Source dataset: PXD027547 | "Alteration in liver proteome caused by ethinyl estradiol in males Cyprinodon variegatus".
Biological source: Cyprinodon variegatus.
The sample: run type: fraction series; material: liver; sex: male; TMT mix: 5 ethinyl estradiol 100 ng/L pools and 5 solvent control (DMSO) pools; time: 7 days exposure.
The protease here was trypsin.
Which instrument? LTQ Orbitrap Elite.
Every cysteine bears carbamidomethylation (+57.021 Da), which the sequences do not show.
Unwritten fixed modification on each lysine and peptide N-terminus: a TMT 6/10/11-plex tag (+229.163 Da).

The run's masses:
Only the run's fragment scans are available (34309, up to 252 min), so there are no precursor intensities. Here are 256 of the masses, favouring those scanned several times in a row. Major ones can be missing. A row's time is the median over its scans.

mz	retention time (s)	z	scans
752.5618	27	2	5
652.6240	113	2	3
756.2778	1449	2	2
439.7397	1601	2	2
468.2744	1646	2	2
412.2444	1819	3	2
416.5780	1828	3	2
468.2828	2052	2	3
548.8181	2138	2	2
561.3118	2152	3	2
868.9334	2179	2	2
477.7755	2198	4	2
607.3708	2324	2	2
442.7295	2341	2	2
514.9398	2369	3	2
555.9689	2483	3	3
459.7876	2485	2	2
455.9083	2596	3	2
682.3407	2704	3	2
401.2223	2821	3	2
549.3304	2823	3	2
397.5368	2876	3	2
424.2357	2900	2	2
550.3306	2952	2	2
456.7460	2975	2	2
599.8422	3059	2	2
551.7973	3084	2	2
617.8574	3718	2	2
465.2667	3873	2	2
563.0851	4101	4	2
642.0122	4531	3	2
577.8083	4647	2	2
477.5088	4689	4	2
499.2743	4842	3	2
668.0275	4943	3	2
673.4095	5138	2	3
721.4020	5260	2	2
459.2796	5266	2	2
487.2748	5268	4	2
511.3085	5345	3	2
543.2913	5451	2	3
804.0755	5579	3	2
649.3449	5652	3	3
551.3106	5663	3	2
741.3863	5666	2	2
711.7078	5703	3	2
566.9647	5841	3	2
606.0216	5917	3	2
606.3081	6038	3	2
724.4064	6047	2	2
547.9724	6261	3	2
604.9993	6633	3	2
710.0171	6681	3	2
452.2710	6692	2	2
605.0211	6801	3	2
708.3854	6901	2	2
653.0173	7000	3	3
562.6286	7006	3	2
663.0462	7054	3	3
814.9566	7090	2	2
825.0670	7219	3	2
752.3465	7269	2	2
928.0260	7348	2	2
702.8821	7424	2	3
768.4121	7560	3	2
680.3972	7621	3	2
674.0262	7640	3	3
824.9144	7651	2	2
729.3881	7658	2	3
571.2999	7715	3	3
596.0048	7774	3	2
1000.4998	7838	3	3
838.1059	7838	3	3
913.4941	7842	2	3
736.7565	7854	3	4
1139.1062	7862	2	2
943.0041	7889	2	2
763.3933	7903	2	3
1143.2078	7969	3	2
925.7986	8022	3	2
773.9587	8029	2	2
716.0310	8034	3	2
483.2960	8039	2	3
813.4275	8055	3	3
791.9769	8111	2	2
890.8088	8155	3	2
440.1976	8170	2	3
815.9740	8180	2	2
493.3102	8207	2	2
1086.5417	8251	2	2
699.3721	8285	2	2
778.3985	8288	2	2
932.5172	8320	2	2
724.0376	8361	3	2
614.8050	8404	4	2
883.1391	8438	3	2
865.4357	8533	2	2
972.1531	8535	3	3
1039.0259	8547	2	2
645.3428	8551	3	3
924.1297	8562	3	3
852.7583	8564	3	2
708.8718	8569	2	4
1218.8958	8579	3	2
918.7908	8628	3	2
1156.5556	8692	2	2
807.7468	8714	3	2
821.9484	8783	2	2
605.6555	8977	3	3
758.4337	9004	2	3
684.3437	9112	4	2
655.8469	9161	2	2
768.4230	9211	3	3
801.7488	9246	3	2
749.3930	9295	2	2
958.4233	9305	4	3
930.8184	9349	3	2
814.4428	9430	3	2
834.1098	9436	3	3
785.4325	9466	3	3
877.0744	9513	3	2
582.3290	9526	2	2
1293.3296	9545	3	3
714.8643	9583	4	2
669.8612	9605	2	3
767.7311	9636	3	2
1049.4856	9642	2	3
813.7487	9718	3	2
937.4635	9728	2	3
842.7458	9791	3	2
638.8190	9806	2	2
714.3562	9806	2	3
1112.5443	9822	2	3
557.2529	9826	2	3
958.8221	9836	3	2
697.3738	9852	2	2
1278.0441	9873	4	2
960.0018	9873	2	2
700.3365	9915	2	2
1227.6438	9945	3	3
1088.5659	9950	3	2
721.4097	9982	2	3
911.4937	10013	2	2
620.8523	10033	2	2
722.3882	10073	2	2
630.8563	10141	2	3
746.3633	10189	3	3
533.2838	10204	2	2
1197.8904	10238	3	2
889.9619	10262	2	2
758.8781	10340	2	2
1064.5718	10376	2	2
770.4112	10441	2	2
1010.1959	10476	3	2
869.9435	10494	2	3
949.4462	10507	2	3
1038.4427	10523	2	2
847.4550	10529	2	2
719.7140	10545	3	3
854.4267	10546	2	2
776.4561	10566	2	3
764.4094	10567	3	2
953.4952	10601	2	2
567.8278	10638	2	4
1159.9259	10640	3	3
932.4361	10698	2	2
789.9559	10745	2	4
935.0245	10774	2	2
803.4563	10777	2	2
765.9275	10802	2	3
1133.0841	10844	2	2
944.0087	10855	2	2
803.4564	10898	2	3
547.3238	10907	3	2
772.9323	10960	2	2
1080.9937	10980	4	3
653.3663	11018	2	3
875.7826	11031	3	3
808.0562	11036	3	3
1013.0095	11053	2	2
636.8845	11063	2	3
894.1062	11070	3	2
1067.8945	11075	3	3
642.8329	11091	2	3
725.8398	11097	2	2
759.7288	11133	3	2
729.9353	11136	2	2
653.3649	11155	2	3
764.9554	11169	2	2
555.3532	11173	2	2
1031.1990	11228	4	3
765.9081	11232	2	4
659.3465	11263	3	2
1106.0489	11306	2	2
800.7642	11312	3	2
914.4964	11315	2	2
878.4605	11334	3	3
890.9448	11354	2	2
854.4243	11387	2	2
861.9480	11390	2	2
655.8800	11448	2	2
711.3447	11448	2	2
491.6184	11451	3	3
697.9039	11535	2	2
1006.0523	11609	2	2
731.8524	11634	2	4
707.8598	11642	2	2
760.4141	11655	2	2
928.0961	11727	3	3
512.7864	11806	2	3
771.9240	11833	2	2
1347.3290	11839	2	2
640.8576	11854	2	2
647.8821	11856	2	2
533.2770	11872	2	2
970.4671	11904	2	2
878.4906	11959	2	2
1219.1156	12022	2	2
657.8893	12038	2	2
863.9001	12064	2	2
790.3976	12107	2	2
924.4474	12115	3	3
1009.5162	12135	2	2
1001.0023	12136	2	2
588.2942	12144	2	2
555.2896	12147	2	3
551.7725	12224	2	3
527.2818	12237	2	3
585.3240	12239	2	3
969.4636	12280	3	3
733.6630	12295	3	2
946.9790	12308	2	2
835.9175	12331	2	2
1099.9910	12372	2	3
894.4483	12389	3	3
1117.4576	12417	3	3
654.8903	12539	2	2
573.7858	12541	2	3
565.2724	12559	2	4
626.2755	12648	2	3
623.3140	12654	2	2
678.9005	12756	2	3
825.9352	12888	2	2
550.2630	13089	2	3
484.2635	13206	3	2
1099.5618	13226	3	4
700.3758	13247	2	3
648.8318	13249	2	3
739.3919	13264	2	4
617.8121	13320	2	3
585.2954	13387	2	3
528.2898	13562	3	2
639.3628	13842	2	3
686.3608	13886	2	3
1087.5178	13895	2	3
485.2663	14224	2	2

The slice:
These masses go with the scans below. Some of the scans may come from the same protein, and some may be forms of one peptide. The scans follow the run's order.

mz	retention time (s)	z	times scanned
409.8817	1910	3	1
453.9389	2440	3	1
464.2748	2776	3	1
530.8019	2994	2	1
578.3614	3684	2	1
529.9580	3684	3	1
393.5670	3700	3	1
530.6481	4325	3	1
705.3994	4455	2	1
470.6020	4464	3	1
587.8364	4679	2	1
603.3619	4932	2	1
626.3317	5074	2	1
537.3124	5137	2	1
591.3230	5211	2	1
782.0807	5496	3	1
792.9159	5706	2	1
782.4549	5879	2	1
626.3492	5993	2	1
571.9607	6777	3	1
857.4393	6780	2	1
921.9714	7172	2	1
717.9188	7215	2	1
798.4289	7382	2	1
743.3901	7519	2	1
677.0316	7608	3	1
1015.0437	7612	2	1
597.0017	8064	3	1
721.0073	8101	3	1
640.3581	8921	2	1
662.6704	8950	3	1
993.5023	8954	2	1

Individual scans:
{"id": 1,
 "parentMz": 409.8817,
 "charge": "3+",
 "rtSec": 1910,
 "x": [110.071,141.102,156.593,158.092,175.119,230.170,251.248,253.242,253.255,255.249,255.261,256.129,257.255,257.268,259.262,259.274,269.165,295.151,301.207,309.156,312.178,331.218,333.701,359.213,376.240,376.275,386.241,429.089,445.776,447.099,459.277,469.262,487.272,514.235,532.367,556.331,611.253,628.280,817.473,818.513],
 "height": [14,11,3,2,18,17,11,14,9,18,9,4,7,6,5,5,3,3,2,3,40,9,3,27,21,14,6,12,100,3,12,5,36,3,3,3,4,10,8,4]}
Best hit: EQINSDHR
How sure: 99%
Alternative assignments: none in contention
Source protein: Splicing factor 3a, subunit 3 (A0A3Q2E021)
Annotation:
  110.07 immonium H
  156.59 y2++
  158.09 y1-NH3+
  175.12 y1+
  230.17 cleaved tag
  295.15 y2-NH3+
  312.18 y2+
  331.22 a1+
  359.21 b1+
  459.28 a2+
  469.26 b2-H2O+
  487.27 b2+
  514.24 y4+
  611.25 y5-NH3+
  628.28 y5+

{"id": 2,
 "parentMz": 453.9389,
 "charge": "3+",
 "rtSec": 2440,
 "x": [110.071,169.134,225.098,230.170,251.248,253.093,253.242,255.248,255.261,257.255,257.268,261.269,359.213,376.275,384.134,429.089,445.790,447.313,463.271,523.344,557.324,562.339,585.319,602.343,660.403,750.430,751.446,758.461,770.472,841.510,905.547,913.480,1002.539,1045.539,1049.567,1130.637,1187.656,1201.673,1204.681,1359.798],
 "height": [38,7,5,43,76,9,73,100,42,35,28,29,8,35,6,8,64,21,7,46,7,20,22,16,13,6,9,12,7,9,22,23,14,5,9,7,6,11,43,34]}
Best hit: ESRPVDAK
How sure: 99%
Alternative assignments: none in contention
Source protein: La ribonucleoprotein 1, translational regulator (A0A3Q2DJB8)
Annotation:
  230.17 cleaved tag
  359.21 b1+
  376.28 y1+
  447.31 y2+
  562.34 y3+
  585.32 b3-NH3+
  602.34 b3+
  758.46 y5+
  1359.80 precursor+

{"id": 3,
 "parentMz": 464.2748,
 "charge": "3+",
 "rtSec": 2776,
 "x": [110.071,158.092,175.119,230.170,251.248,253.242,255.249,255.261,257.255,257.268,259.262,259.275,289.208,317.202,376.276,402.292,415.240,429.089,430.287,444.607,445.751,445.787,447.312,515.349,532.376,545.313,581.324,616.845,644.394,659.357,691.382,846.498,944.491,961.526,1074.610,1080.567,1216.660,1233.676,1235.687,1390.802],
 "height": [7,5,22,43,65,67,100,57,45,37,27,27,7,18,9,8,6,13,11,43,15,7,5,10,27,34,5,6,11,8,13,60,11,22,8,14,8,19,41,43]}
Best hit: SIN[+0.9840]NAEKR
How sure: 99%
Alternative assignments: none in contention
Source protein: Small ribosomal subunit protein uS8 (A0A3Q2DCA4)
Annotation:
  158.09 y1-NH3+
  175.12 y1+
  230.17 cleaved tag
  289.21 a1+
  317.20 b1+
  402.29 a2+
  415.24 y5-NH3++
  430.29 b2+
  515.35 y2-NH3+
  532.38 y2+
  545.31 b3+
  644.39 y3-NH3+
  659.36 b4+
  846.50 y5+
  944.49 y6-NH3+
  961.53 y6+
  1074.61 y7+
  1390.80 precursor+

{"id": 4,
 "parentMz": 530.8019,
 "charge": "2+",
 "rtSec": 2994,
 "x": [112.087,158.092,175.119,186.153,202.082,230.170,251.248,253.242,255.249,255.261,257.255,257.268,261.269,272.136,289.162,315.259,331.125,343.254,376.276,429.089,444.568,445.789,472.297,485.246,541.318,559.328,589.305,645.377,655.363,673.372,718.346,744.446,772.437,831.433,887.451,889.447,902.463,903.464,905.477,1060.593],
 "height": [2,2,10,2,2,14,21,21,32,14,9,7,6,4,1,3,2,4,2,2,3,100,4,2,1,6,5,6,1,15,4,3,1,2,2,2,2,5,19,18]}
Best hit: LESNVNR
How sure: 99%
Alternative assignments: none in contention
Source protein: Apolipoprotein Eb (A0A3Q2DAB1)
Annotation:
  112.09 immonium R-NH3
  158.09 y1-NH3+
  175.12 y1+
  230.17 cleaved tag
  272.14 y2-NH3+
  289.16 y2+
  315.26 a1+
  343.25 b1+
  472.30 b2+
  485.25 y4-NH3+
  541.32 b3-H2O+
  559.33 b3+
  589.31 y5+
  645.38 a4+
  655.36 b4-H2O+
  673.37 b4+
  718.35 y6+
  744.45 a5+
  772.44 b5+
  1060.59 precursor+

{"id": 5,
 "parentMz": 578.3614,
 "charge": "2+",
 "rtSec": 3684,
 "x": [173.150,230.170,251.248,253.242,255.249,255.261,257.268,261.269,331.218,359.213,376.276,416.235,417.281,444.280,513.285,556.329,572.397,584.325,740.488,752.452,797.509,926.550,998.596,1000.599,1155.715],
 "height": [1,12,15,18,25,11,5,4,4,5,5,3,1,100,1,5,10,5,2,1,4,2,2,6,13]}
Best hit: EGPAPVK
How sure: 99%
Alternative assignments: none in contention
Source protein: Sarcosine dehydrogenase, mitochondrial (A0A3Q2E2A2)
Annotation:
  230.17 cleaved tag
  331.22 a1+
  359.21 b1+
  376.28 y1+
  416.24 b2+
  513.29 b3+
  556.33 a4+
  572.40 y3+
  584.33 b4+
  740.49 y5+
  797.51 y6+
  1155.72 precursor+

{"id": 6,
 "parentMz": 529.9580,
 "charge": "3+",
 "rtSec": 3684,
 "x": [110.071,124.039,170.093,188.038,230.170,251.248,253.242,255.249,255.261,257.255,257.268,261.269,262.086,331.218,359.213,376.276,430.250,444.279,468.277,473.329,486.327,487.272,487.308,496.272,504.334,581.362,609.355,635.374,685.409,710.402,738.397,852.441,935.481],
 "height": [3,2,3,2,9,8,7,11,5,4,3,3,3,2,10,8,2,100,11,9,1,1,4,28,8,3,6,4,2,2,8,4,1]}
Best hit: EHLENTMQK
How sure: 99%
Alternative assignments: none in contention
Source protein: Apolipoprotein Eb (A0A3Q2DAB1)
Annotation:
  110.07 immonium H
  230.17 cleaved tag
  331.22 a1+
  359.21 b1+
  376.28 y1+
  468.28 a2+
  486.33 y2-H2O+
  487.31 y2-NH3+
  496.27 b2+
  504.33 y2+
  581.36 a3+
  609.36 b3+
  635.37 y3+
  710.40 a4+
  738.40 b4+
  852.44 b5+
  935.48 b6-H2O+

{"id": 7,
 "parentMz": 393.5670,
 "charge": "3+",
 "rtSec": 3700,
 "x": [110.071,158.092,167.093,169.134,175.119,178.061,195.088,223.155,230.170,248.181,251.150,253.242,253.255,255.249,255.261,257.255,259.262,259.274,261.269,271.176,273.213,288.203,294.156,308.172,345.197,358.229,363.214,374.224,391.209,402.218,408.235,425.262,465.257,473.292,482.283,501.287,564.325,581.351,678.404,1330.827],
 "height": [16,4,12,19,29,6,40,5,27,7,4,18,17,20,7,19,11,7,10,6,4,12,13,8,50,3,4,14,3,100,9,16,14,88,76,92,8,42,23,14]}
Best hit: N[+0.9840]GVPVGHLR
How sure: 99%
Alternative assignments: none in contention
Source protein: Sarcosine dehydrogenase, mitochondrial (A0A3Q2E2A2)
Annotation:
  110.07 immonium H
  158.09 y1-NH3+
  167.09 internal GH-CO
  175.12 y1+
  195.09 internal GH
  223.16 internal HL-CO
  230.17 cleaved tag
  251.15 internal HL
  271.18 y2-NH3+
  288.20 y2+
  294.16 internal VGH
  308.17 internal GHL
  345.20 b1+
  374.22 a2+
  391.21 internal PVGH
  402.22 b2+
  408.24 y3-NH3+
  425.26 y3+
  465.26 y4-NH3+
  473.29 a3+
  482.28 y4+
  501.29 b3+
  564.33 y5-NH3+
  581.35 y5+
  678.40 y6+

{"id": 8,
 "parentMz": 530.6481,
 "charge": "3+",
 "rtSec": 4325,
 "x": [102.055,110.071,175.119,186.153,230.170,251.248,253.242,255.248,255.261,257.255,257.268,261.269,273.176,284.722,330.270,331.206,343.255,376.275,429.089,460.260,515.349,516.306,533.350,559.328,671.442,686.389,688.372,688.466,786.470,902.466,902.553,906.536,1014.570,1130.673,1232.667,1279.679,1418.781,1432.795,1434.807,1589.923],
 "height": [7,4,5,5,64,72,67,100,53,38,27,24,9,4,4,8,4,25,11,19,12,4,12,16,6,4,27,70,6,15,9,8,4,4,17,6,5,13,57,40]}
Best hit: TEVEVDGVRK
How sure: 99%
Alternative assignments: none in contention
Source protein: Acyl-CoA dehydrogenase family, member 9 (A0A3Q2FE25)
Annotation:
  102.06 immonium E
  230.17 cleaved tag
  376.28 y1+
  460.26 b2+
  515.35 y2-NH3+
  516.31 y7++
  559.33 b3+
  671.44 y4-NH3+
  688.37 b4+
  688.47 y4+
  786.47 y5-NH3+
  902.47 b6+
  902.55 y6+
  1014.57 y7-NH3+
  1130.67 y8+
  1589.92 precursor+

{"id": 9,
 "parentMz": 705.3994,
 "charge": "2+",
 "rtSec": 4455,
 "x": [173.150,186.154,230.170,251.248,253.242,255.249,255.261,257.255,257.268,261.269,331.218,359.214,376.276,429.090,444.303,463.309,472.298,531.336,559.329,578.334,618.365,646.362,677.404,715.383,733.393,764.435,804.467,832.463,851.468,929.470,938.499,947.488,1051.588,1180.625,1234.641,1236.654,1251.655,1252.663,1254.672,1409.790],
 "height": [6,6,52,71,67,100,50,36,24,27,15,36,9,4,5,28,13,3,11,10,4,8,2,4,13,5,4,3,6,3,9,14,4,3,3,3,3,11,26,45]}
Best hit: ELSSSVDSK
How sure: 99%
Alternative assignments: none in contention
Source protein: Apolipoprotein Eb (A0A3Q2DAB1)
Annotation:
  230.17 cleaved tag
  331.22 a1+
  359.21 b1+
  376.28 y1+
  444.30 a2+
  463.31 y2+
  472.30 b2+
  531.34 a3+
  559.33 b3+
  578.33 y3+
  618.37 a4+
  646.36 b4+
  677.40 y4+
  715.38 b5-H2O+
  733.39 b5+
  764.44 y5+
  804.47 a6+
  832.46 b6+
  851.47 y6+
  929.47 b7-H2O+
  938.50 y7+
  947.49 b7+
  1051.59 y8+
  1409.79 precursor+

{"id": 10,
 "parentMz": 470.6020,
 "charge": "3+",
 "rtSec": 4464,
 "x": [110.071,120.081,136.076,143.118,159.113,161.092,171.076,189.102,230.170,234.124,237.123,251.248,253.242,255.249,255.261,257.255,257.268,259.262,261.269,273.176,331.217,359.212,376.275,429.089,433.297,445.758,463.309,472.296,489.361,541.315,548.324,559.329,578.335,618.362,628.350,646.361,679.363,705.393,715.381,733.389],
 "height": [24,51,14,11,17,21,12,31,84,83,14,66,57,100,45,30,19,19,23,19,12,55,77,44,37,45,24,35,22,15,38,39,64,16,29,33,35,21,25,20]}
The same neutral mass as scan 9, at another charge and at about the same time. The peaks in common include scan 9's b1+, b2+, b3+, b4+, b5+, y1+, y2+ and y3+.
Best hit: ELSSSVDSK
How sure: 99%
Alternative assignments: none in contention
Source protein: Apolipoprotein Eb (A0A3Q2DAB1)
Annotation:
  230.17 cleaved tag
  331.22 a1+
  359.21 b1+
  376.28 y1+
  463.31 y2+
  472.30 b2+
  541.32 b3-H2O+
  559.33 b3+
  578.34 y3+
  618.36 a4+
  628.35 b4-H2O+
  646.36 b4+
  705.39 precursor++
  715.38 b5-H2O+
  733.39 b5+

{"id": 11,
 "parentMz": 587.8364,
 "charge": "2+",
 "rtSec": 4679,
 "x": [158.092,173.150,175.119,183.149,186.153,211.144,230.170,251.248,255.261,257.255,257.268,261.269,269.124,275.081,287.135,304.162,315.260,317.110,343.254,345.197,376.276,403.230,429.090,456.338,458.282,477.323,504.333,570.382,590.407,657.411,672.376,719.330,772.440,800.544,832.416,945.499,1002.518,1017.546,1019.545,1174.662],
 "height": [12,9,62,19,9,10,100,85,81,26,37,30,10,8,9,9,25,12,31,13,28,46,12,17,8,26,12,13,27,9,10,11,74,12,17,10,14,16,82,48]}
Best hit: LINSDVER
How sure: 98%
Alternative assignments: none in contention
Source protein: Malic enzyme (A0A3Q2C6D4)
Annotation:
  158.09 y1-NH3+
  175.12 y1+
  230.17 cleaved tag
  287.14 y2-NH3+
  304.16 y2+
  315.26 a1+
  317.11 internal NSD
  343.25 b1+
  403.23 y3+
  456.34 b2+
  570.38 b3+
  657.41 b4+
  719.33 y6+
  772.44 b5+
  832.42 y7+
  1174.66 precursor+

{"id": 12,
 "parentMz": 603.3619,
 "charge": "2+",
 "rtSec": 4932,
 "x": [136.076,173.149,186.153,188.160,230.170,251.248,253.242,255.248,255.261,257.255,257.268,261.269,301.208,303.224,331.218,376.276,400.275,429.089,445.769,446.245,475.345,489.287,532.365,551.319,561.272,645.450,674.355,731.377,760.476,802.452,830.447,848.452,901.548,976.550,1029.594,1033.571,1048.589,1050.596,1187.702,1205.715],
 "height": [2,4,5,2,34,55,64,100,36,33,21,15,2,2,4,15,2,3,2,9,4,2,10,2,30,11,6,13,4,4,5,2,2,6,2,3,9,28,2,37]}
Best hit: TDDLGVK
How sure: 99%
Alternative assignments: none in contention
Source protein: Sarcosine dehydrogenase, mitochondrial (A0A3Q2E2A2)
Annotation:
  230.17 cleaved tag
  303.22 a1+
  331.22 b1+
  376.28 y1+
  446.25 b2+
  475.35 y2+
  532.37 y3+
  561.27 b3+
  645.45 y4+
  674.36 b4+
  731.38 b5+
  760.48 y5+
  802.45 a6+
  830.45 b6+
  1205.72 precursor+

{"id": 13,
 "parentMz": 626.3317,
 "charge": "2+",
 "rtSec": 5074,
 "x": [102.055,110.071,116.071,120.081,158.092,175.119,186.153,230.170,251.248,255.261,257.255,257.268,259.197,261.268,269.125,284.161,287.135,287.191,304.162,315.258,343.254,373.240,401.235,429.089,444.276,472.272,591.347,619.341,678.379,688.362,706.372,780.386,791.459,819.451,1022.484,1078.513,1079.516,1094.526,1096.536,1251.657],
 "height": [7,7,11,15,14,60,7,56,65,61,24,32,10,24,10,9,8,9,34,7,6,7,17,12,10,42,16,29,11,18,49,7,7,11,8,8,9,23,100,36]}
Best hit: GNAFSLEER
How sure: 99%
Alternative assignments: none in contention
Source protein: Malic enzyme (A0A3Q2C6D4)
Annotation:
  102.06 immonium E
  120.08 immonium F
  158.09 y1-NH3+
  175.12 y1+
  230.17 cleaved tag
  259.20 a1+
  287.14 y2-NH3+
  287.19 b1+
  304.16 y2+
  373.24 a2+
  401.24 b2+
  444.28 a3+
  472.27 b3+
  591.35 a4+
  619.34 b4+
  678.38 a5+
  688.36 b5-H2O+
  706.37 b5+
  780.39 y6+
  791.46 a6+
  819.45 b6+
  1251.66 precursor+

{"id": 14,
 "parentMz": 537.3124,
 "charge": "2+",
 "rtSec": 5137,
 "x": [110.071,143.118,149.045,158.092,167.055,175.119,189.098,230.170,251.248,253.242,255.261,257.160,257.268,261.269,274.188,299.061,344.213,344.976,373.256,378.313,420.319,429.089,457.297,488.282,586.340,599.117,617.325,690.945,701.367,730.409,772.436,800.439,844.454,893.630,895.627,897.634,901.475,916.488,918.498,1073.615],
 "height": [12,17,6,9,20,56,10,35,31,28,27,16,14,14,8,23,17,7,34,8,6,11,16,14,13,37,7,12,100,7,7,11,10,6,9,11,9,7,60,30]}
Best hit: NLEDVVR
How sure: 99%
Alternative assignments: none in contention
Source protein: Malic enzyme (A0A3Q2C6D4)
Annotation:
  158.09 y1-NH3+
  175.12 y1+
  230.17 cleaved tag
  257.16 y2-NH3+
  274.19 y2+
  344.21 b1+
  373.26 y3+
  457.30 b2+
  488.28 y4+
  586.34 b3+
  617.33 y5+
  701.37 b4+
  730.41 y6+
  772.44 a5+
  800.44 b5+
  1073.62 precursor+

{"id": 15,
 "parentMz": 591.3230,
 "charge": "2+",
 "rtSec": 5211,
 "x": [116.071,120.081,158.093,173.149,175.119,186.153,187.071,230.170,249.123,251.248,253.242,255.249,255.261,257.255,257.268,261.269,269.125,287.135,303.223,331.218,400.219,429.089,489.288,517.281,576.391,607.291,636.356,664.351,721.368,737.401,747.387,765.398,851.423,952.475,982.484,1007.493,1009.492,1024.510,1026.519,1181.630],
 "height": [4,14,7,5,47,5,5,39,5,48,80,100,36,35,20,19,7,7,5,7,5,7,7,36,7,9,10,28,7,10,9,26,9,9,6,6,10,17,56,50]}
Best hit: TGEFTLER
How sure: 99%
Alternative assignments: none in contention
Source protein: Sarcosine dehydrogenase, mitochondrial (A0A3Q2E2A2)
Annotation:
  120.08 immonium F
  158.09 y1-NH3+
  175.12 y1+
  230.17 cleaved tag
  287.14 y2-NH3+
  303.22 a1+
  331.22 b1+
  400.22 y3-NH3+
  489.29 a3+
  517.28 b3+
  636.36 a4+
  664.35 b4+
  737.40 a5+
  747.39 b5-H2O+
  765.40 b5+
  851.42 y7+
  1181.63 precursor+

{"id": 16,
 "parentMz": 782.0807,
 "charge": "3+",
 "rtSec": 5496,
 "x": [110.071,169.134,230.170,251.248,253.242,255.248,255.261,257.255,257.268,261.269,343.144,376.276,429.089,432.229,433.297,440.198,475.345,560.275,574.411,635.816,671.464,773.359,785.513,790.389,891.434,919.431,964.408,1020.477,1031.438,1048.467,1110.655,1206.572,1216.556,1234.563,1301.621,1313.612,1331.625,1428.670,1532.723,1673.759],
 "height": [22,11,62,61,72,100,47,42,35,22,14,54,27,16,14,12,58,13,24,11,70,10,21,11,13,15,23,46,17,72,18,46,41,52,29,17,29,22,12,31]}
Best hit: SDSRDEEVSPPMNPVVK
How sure: 99%
Alternative assignments: none in contention
Source protein: cAMP-dependent protein kinase type I-alpha regulatory subunit (A0A3Q2EGF4)
Annotation:
  230.17 cleaved tag
  343.14 internal PMN
  376.28 y1+
  432.23 b2+
  440.20 internal PPMN
  475.35 y2+
  574.41 y3+
  671.46 y4+
  773.36 b5-NH3+
  785.51 y5+
  790.39 b5+
  891.43 a6+
  919.43 b6+
  1020.48 a7+
  1031.44 b7-NH3+
  1048.47 b7+
  1110.66 y8+
  1206.57 a9+
  1216.56 b9-H2O+
  1234.56 b9+
  1313.61 b10-H2O+
  1331.63 b10+
  1428.67 b11+
  1673.76 b13+

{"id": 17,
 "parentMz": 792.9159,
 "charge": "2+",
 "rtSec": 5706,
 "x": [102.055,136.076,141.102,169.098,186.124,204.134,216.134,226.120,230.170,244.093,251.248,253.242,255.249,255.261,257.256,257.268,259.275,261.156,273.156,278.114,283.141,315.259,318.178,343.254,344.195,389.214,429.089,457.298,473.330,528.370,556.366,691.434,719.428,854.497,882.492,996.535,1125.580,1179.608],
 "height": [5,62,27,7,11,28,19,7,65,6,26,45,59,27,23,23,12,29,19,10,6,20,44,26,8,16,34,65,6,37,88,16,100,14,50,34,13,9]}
Best hit: no confident match

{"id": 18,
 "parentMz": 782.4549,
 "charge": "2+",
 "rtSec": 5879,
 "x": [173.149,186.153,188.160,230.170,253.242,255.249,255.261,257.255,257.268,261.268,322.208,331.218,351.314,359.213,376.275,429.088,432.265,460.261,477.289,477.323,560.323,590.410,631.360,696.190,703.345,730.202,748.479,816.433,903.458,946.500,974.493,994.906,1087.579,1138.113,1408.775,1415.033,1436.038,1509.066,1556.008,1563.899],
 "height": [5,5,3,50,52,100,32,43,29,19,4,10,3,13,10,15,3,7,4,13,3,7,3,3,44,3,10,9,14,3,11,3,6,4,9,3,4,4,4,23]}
Best hit: ETQDISALTK
How sure: 99%
Alternative assignments: none in contention
Source protein: RNA-binding protein PNO1 (A0A3Q2CRQ0)
Annotation:
  230.17 cleaved tag
  331.22 a1+
  359.21 b1+
  376.28 y1+
  432.27 a2+
  460.26 b2+
  477.32 y2+
  560.32 a3+
  590.41 y3+
  703.35 b4+
  748.48 y5+
  816.43 b5+
  903.46 b6+
  946.50 a7+
  974.49 b7+
  1087.58 b8+
  1563.90 precursor+

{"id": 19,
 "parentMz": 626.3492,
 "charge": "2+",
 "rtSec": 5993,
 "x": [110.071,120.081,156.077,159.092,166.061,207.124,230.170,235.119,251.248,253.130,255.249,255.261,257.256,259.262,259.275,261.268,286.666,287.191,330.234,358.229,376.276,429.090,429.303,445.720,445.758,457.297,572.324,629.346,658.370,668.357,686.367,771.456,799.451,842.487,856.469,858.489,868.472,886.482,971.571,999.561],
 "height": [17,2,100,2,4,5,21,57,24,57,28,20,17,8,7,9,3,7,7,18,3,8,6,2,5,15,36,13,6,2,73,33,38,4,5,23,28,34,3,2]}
Best hit: GAVDGGLSIPH
How sure: 99%
Alternative assignments: none in contention
Source protein: Ribosomal protein L5 (A0A3Q2CW97)
Annotation:
  110.07 immonium H
  156.08 y1+
  230.17 cleaved tag
  235.12 y2-H2O+
  253.13 y2+
  287.19 b1+
  330.23 a2+
  358.23 b2+
  429.30 a3+
  457.30 b3+
  572.32 b4+
  629.35 b5+
  658.37 a6+
  668.36 b6-H2O+
  686.37 b6+
  771.46 a7+
  799.45 b7+
  858.49 a8+
  868.47 b8-H2O+
  886.48 b8+
  971.57 a9+
  999.56 b9+

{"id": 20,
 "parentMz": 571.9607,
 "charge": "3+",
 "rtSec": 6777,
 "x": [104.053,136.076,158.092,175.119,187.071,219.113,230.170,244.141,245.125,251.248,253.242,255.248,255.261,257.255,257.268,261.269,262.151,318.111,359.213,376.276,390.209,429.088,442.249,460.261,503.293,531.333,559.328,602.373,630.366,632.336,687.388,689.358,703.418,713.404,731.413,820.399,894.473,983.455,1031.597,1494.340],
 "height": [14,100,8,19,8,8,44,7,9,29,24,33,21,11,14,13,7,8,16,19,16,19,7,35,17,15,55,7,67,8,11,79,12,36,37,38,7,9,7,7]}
Best hit: ETVATYMGEIQSR
How sure: 99%
Alternative assignments: none in contention
Source protein: Apolipoprotein Eb (A0A3Q2DAB1)
Annotation:
  104.05 immonium M
  136.08 immonium Y
  158.09 y1-NH3+
  175.12 y1+
  187.07 internal GE
  230.17 cleaved tag
  244.14 y2-H2O+
  245.13 y2-NH3+
  262.15 y2+
  318.11 internal MGE
  359.21 b1+
  390.21 y3+
  442.25 b2-H2O+
  460.26 b2+
  503.29 y4+
  531.33 a3+
  559.33 b3+
  602.37 a4+
  630.37 b4+
  632.34 y5+
  689.36 y6+
  703.42 a5+
  713.40 b5-H2O+
  731.41 b5+
  820.40 y7+
  894.47 b6+
  983.46 y8+

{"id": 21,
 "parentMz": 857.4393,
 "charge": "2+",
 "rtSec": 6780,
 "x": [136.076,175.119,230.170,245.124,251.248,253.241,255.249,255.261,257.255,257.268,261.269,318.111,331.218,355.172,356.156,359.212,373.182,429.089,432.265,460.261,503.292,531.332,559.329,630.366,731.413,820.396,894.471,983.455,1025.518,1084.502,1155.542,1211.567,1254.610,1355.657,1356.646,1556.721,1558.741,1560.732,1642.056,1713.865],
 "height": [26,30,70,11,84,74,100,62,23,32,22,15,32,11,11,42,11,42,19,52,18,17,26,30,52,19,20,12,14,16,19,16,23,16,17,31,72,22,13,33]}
Same neutral mass as scan 20, in a different charge state and at about the same time. The peaks in common include that scan's b3+, b4+, b5+, b6+, y1+, y4+, y7+ and y8+.
Best hit: ETVATYMGEIQSR
How sure: 99%
Alternative assignments: none in contention
Source protein: Apolipoprotein Eb (A0A3Q2DAB1)
Annotation:
  136.08 immonium Y
  175.12 y1+
  230.17 cleaved tag
  245.12 y2-NH3+
  318.11 internal MGE
  331.22 a1+
  359.21 b1+
  373.18 y3-NH3+
  432.27 a2+
  460.26 b2+
  503.29 y4+
  531.33 a3+
  559.33 b3+
  630.37 b4+
  731.41 b5+
  820.40 y7+
  894.47 b6+
  983.46 y8+
  1025.52 b7+
  1084.50 y9+
  1155.54 y10+
  1211.57 b9+
  1254.61 y11+
  1355.66 y12+
  1713.87 precursor+

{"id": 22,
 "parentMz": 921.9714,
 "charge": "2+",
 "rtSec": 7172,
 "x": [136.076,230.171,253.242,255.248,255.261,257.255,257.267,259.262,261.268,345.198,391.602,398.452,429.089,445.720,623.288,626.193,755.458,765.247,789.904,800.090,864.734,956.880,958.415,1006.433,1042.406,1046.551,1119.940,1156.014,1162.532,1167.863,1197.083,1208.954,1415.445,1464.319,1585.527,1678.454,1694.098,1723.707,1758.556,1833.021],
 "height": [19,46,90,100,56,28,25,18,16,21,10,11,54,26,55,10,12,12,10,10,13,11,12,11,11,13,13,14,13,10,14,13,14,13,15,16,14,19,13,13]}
Best hit: DYDYYGAYNIK
How sure: 90%
Alternative assignments: none in contention
Source protein: Sarcosine dehydrogenase, mitochondrial (A0A3Q2E2A2)
Annotation:
  136.08 immonium Y
  230.17 cleaved tag
  345.20 b1+
  623.29 b3+
  1006.43 b6+

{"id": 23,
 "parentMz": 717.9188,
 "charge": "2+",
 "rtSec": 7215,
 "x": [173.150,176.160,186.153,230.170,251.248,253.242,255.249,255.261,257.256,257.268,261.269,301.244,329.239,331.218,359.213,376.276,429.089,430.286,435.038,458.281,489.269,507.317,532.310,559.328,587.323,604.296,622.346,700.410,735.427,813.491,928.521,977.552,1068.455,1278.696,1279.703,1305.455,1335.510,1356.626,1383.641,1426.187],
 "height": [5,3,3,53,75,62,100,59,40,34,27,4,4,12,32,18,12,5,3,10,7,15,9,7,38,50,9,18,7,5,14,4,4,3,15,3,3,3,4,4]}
Best hit: EVEIIDMK
How sure: 99%
Alternative assignments: none in contention
Source protein: La ribonucleoprotein 1, translational regulator (A0A3Q2DJB8)
Annotation:
  230.17 cleaved tag
  331.22 a1+
  359.21 b1+
  376.28 y1+
  430.29 a2+
  458.28 b2+
  507.32 y2+
  559.33 a3+
  587.32 b3+
  622.35 y3+
  700.41 b4+
  735.43 y4+
  813.49 b5+
  928.52 b6+
  977.55 y6+

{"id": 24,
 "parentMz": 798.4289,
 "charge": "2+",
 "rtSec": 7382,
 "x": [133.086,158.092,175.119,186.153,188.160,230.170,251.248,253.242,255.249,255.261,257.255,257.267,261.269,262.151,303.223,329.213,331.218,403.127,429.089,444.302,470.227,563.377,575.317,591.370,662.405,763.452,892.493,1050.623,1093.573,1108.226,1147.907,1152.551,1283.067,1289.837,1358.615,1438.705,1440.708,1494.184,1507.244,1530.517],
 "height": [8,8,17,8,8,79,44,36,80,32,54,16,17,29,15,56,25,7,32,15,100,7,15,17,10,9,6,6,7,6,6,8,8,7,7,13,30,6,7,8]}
Best hit: TLFATEEALESR
How sure: 99%
Alternative assignments: none in contention
Source protein: Myosin Ic, paralog b (A0A3Q2GJI7)
Annotation:
  158.09 y1-NH3+
  175.12 y1+
  230.17 cleaved tag
  262.15 y2+
  303.22 a1+
  331.22 b1+
  444.30 b2+
  563.38 a3+
  575.32 y5+
  591.37 b3+
  662.41 b4+
  763.45 b5+
  892.49 b6+
  1152.55 y10+

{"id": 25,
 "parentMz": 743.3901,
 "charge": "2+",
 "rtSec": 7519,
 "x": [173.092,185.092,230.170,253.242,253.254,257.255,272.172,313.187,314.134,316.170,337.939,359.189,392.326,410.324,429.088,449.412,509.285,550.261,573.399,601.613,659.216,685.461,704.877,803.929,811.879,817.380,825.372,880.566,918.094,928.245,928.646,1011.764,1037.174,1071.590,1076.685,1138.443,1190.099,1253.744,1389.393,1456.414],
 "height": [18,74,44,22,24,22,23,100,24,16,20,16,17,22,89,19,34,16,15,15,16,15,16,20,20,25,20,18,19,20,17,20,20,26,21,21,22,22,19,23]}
Best hit: unknown

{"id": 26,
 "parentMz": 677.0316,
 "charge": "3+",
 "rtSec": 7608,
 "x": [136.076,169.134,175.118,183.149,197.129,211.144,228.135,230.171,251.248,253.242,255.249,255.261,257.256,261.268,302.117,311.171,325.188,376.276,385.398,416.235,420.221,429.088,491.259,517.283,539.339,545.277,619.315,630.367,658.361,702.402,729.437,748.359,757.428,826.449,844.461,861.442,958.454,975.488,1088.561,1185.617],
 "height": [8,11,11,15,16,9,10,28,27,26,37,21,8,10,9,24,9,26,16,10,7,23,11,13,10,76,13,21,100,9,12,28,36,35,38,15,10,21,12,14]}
Best hit: GEELVSPLNLEQASSAR
How sure: 99%
Alternative assignments: none in contention
Source protein: Myosin Ic, paralog b (A0A3Q2GJI7)
Annotation:
  175.12 y1+
  183.15 internal PL-CO
  211.14 internal PL
  228.14 internal LN
  230.17 cleaved tag
  325.19 internal PLN
  416.24 b2+
  420.22 y4+
  491.26 y5+
  517.28 a3+
  545.28 b3+
  619.32 y6+
  630.37 a4+
  658.36 b4+
  729.44 a5+
  748.36 y7+
  757.43 b5+
  826.45 b6-H2O+
  844.46 b6+
  861.44 y8+
  958.45 y9-NH3+
  975.49 y9+
  1088.56 y10+
  1185.62 y11+

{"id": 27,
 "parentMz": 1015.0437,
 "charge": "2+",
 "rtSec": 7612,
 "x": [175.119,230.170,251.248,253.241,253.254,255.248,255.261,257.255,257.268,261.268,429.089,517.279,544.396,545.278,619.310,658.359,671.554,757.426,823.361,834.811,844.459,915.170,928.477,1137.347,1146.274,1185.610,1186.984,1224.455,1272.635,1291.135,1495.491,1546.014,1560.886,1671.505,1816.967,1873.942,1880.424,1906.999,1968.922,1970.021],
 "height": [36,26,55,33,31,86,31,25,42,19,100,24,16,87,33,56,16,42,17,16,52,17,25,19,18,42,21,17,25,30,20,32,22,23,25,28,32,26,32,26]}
Same neutral mass as scan 26, in a different charge state and at about the same time. The peaks in common include scan 26's b3+, b4+, b5+, b6+, y1+, y6+ and y11+.
Best hit: GEELVSPLNLEQASSAR
How sure: 90%
Alternative assignments: none in contention
Source protein: Myosin Ic, paralog b (A0A3Q2GJI7)
Annotation:
  175.12 y1+
  230.17 cleaved tag
  517.28 a3+
  545.28 b3+
  619.31 y6+
  658.36 b4+
  757.43 b5+
  844.46 b6+
  1185.61 y11+
  1272.64 y12+

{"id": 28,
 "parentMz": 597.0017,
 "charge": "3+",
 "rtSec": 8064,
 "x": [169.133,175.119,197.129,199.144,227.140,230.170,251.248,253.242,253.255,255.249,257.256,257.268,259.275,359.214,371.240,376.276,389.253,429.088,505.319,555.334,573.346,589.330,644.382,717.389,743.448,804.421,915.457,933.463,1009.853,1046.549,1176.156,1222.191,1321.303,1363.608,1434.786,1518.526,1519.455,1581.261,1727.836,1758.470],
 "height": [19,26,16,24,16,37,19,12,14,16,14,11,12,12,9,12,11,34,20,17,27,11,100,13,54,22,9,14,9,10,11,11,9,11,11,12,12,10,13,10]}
Best hit: EITAVLESQAETIR
How sure: 99%
Alternative assignments: none in contention
Source protein: Apolipoprotein Eb (A0A3Q2DAB1)
Annotation:
  175.12 y1+
  230.17 cleaved tag
  359.21 b1+
  371.24 y3-H2O+
  389.25 y3+
  555.33 b3-H2O+
  573.35 b3+
  589.33 y5+
  644.38 b4+
  717.39 y6+
  743.45 b5+
  804.42 y7+
  915.46 y8-H2O+
  933.46 y8+
  1046.55 y9+

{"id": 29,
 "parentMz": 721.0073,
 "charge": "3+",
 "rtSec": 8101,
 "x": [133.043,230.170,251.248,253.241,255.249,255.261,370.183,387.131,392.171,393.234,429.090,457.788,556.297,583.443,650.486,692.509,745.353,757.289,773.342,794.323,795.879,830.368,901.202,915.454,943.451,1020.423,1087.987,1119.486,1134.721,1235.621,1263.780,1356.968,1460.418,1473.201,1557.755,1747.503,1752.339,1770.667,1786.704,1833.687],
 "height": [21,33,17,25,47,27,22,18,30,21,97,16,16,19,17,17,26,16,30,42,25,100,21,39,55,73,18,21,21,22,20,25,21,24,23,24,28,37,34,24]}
Best hit: YYGCGLVVPECLEGCR
How sure: 99%
Alternative assignments: none in contention
Source protein: Arsenite methyltransferase (A0A3Q2GNH6)
Annotation:
  133.04 immonium C(cam)
  230.17 cleaved tag
  387.13 internal PEC
  392.17 y3+
  393.23 b1+
  556.30 b2+
  745.35 a4+
  773.34 b4+
  794.32 y6+
  830.37 b5+
  915.45 a6+
  943.45 b6+
  1020.42 y8+
  1119.49 y9+

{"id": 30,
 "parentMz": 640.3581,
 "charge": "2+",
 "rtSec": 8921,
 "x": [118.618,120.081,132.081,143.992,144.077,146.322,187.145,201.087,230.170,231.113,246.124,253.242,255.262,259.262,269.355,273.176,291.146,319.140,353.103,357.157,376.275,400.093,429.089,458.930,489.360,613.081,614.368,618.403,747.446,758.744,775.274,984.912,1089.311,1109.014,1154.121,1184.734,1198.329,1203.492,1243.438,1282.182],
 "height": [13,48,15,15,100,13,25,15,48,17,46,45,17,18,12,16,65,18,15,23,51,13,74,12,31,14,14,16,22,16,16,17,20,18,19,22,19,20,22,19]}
Best hit: unassigned

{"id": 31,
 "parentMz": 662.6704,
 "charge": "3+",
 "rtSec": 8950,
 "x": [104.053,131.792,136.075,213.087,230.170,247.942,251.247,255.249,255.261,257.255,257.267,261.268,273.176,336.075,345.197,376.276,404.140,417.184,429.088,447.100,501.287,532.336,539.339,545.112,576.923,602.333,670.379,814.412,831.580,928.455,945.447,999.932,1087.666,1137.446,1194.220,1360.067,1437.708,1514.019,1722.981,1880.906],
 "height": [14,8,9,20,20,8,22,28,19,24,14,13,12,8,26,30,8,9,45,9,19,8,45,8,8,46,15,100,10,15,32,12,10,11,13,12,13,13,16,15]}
Best hit: N[+0.9840]GVTPDMIEEMYK
How sure: 99%
Alternative assignments: none in contention
Source protein: Ribosomal protein L5 (A0A3Q2CW97)
Annotation:
  104.05 immonium M
  136.08 immonium Y
  213.09 internal PD
  230.17 cleaved tag
  345.20 b1+
  376.28 y1+
  501.29 b3+
  539.34 y2+
  602.33 b4+
  670.38 y3+
  814.41 b6+
  928.46 y5+
  945.45 b7+

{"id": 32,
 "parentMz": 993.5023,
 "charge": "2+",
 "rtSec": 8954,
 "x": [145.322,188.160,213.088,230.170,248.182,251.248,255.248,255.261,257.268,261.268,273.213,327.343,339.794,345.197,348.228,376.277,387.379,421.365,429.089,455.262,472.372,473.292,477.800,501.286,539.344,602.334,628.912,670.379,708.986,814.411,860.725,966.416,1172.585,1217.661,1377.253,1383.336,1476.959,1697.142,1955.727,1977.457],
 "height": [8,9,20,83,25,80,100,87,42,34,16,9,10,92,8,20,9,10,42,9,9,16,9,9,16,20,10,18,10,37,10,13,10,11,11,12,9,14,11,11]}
Same neutral mass as scan 31, in a different charge state and at about the same time. Recurring here: that scan's b1+, b3+, b4+, b6+, y1+, y2+ and y3+.
Best hit: N[+0.9840]GVTPDMIEEMYK
How sure: 99%
Alternative assignments: none in contention
Source protein: Ribosomal protein L5 (A0A3Q2CW97)
Annotation:
  230.17 cleaved tag
  345.20 b1+
  376.28 y1+
  473.29 a3+
  501.29 b3+
  539.34 y2+
  602.33 b4+
  670.38 y3+
  814.41 b6+
  1172.59 y7+

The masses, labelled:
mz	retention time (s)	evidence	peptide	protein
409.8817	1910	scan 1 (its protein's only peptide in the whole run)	EQINSDHR	Splicing factor 3a, subunit 3 (A0A3Q2E021) (rests on one peptide)
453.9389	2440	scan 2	ESRPVDAK	La ribonucleoprotein 1, translational regulator (A0A3Q2DJB8)
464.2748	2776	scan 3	SIN[+0.9840]NAEKR	Small ribosomal subunit protein uS8 (A0A3Q2DCA4)
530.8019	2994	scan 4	LESNVNR	Apolipoprotein Eb (A0A3Q2DAB1)
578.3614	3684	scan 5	EGPAPVK	Sarcosine dehydrogenase, mitochondrial (A0A3Q2E2A2)
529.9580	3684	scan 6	EHLENTMQK	Apolipoprotein Eb (A0A3Q2DAB1)
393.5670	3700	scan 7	N[+0.9840]GVPVGHLR	Sarcosine dehydrogenase, mitochondrial (A0A3Q2E2A2)
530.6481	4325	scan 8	TEVEVDGVRK	Acyl-CoA dehydrogenase family, member 9 (A0A3Q2FE25)
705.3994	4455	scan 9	ELSSSVDSK	Apolipoprotein Eb (A0A3Q2DAB1)
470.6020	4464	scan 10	ELSSSVDSK	Apolipoprotein Eb (A0A3Q2DAB1)
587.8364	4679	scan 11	LINSDVER	Malic enzyme (A0A3Q2C6D4)
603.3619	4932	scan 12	TDDLGVK	Sarcosine dehydrogenase, mitochondrial (A0A3Q2E2A2)
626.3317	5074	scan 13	GNAFSLEER	Malic enzyme (A0A3Q2C6D4)
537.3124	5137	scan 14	NLEDVVR	Malic enzyme (A0A3Q2C6D4)
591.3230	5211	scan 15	TGEFTLER	Sarcosine dehydrogenase, mitochondrial (A0A3Q2E2A2)
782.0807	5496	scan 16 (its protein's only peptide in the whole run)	SDSRDEEVSPPMNPVVK	cAMP-dependent protein kinase type I-alpha regulatory subunit (A0A3Q2EGF4) (rests on one peptide)
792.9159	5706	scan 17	unlabelled	-
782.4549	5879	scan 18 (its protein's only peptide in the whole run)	ETQDISALTK	RNA-binding protein PNO1 (A0A3Q2CRQ0) (rests on one peptide)
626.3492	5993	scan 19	GAVDGGLSIPH	Ribosomal protein L5 (A0A3Q2CW97)
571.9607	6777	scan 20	ETVATYMGEIQSR	Apolipoprotein Eb (A0A3Q2DAB1)
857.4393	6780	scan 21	ETVATYMGEIQSR	Apolipoprotein Eb (A0A3Q2DAB1)
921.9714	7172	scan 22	DYDYYGAYNIK	Sarcosine dehydrogenase, mitochondrial (A0A3Q2E2A2)
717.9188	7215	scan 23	EVEIIDMK	La ribonucleoprotein 1, translational regulator (A0A3Q2DJB8)
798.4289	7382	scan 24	TLFATEEALESR	Myosin Ic, paralog b (A0A3Q2GJI7)
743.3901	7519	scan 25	unlabelled	-
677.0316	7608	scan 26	GEELVSPLNLEQASSAR	Myosin Ic, paralog b (A0A3Q2GJI7)
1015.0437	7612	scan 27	GEELVSPLNLEQASSAR	Myosin Ic, paralog b (A0A3Q2GJI7)
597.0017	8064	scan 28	EITAVLESQAETIR	Apolipoprotein Eb (A0A3Q2DAB1)
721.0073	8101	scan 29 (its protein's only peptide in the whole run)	YYGCGLVVPECLEGCR	Arsenite methyltransferase (A0A3Q2GNH6) (rests on one peptide)
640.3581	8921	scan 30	unlabelled	-
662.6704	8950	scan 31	N[+0.9840]GVTPDMIEEMYK	Ribosomal protein L5 (A0A3Q2CW97)
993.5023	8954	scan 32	N[+0.9840]GVTPDMIEEMYK	Ribosomal protein L5 (A0A3Q2CW97)

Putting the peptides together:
- Scans 2 and 23: 2 peptides of La ribonucleoprotein 1, translational regulator (A0A3Q2DJB8). These scans cover residues 448-455 and 800-807 of its 1100 residues.
- Scans 4, 6, 9, 10, 20, 21 and 28: 5 peptides of Apolipoprotein Eb (A0A3Q2DAB1). These scans cover residues 101-107, 232-244, 273-286, 295-303 and 320-328 of its 335 residues.
- Scans 5, 7, 12, 15 and 22: 5 peptides of Sarcosine dehydrogenase, mitochondrial (A0A3Q2E2A2). These scans cover residues 241-247, 511-528, 848-856 and 888-895 of its 922 residues.
- Scans 11, 13 and 14: 3 peptides of Malic enzyme (A0A3Q2C6D4). These scans cover residues 44-52, 106-113 and 380-386 of its 588 residues.
- Scans 19, 31 and 32: 2 peptides of Ribosomal protein L5 (A0A3Q2CW97). These scans cover residues 152-162 and 216-228 of its 284 residues.
- Scans 24, 26 and 27: 2 peptides of Myosin Ic, paralog b (A0A3Q2GJI7). These scans cover residues 307-323 and 544-555 of its 887 residues.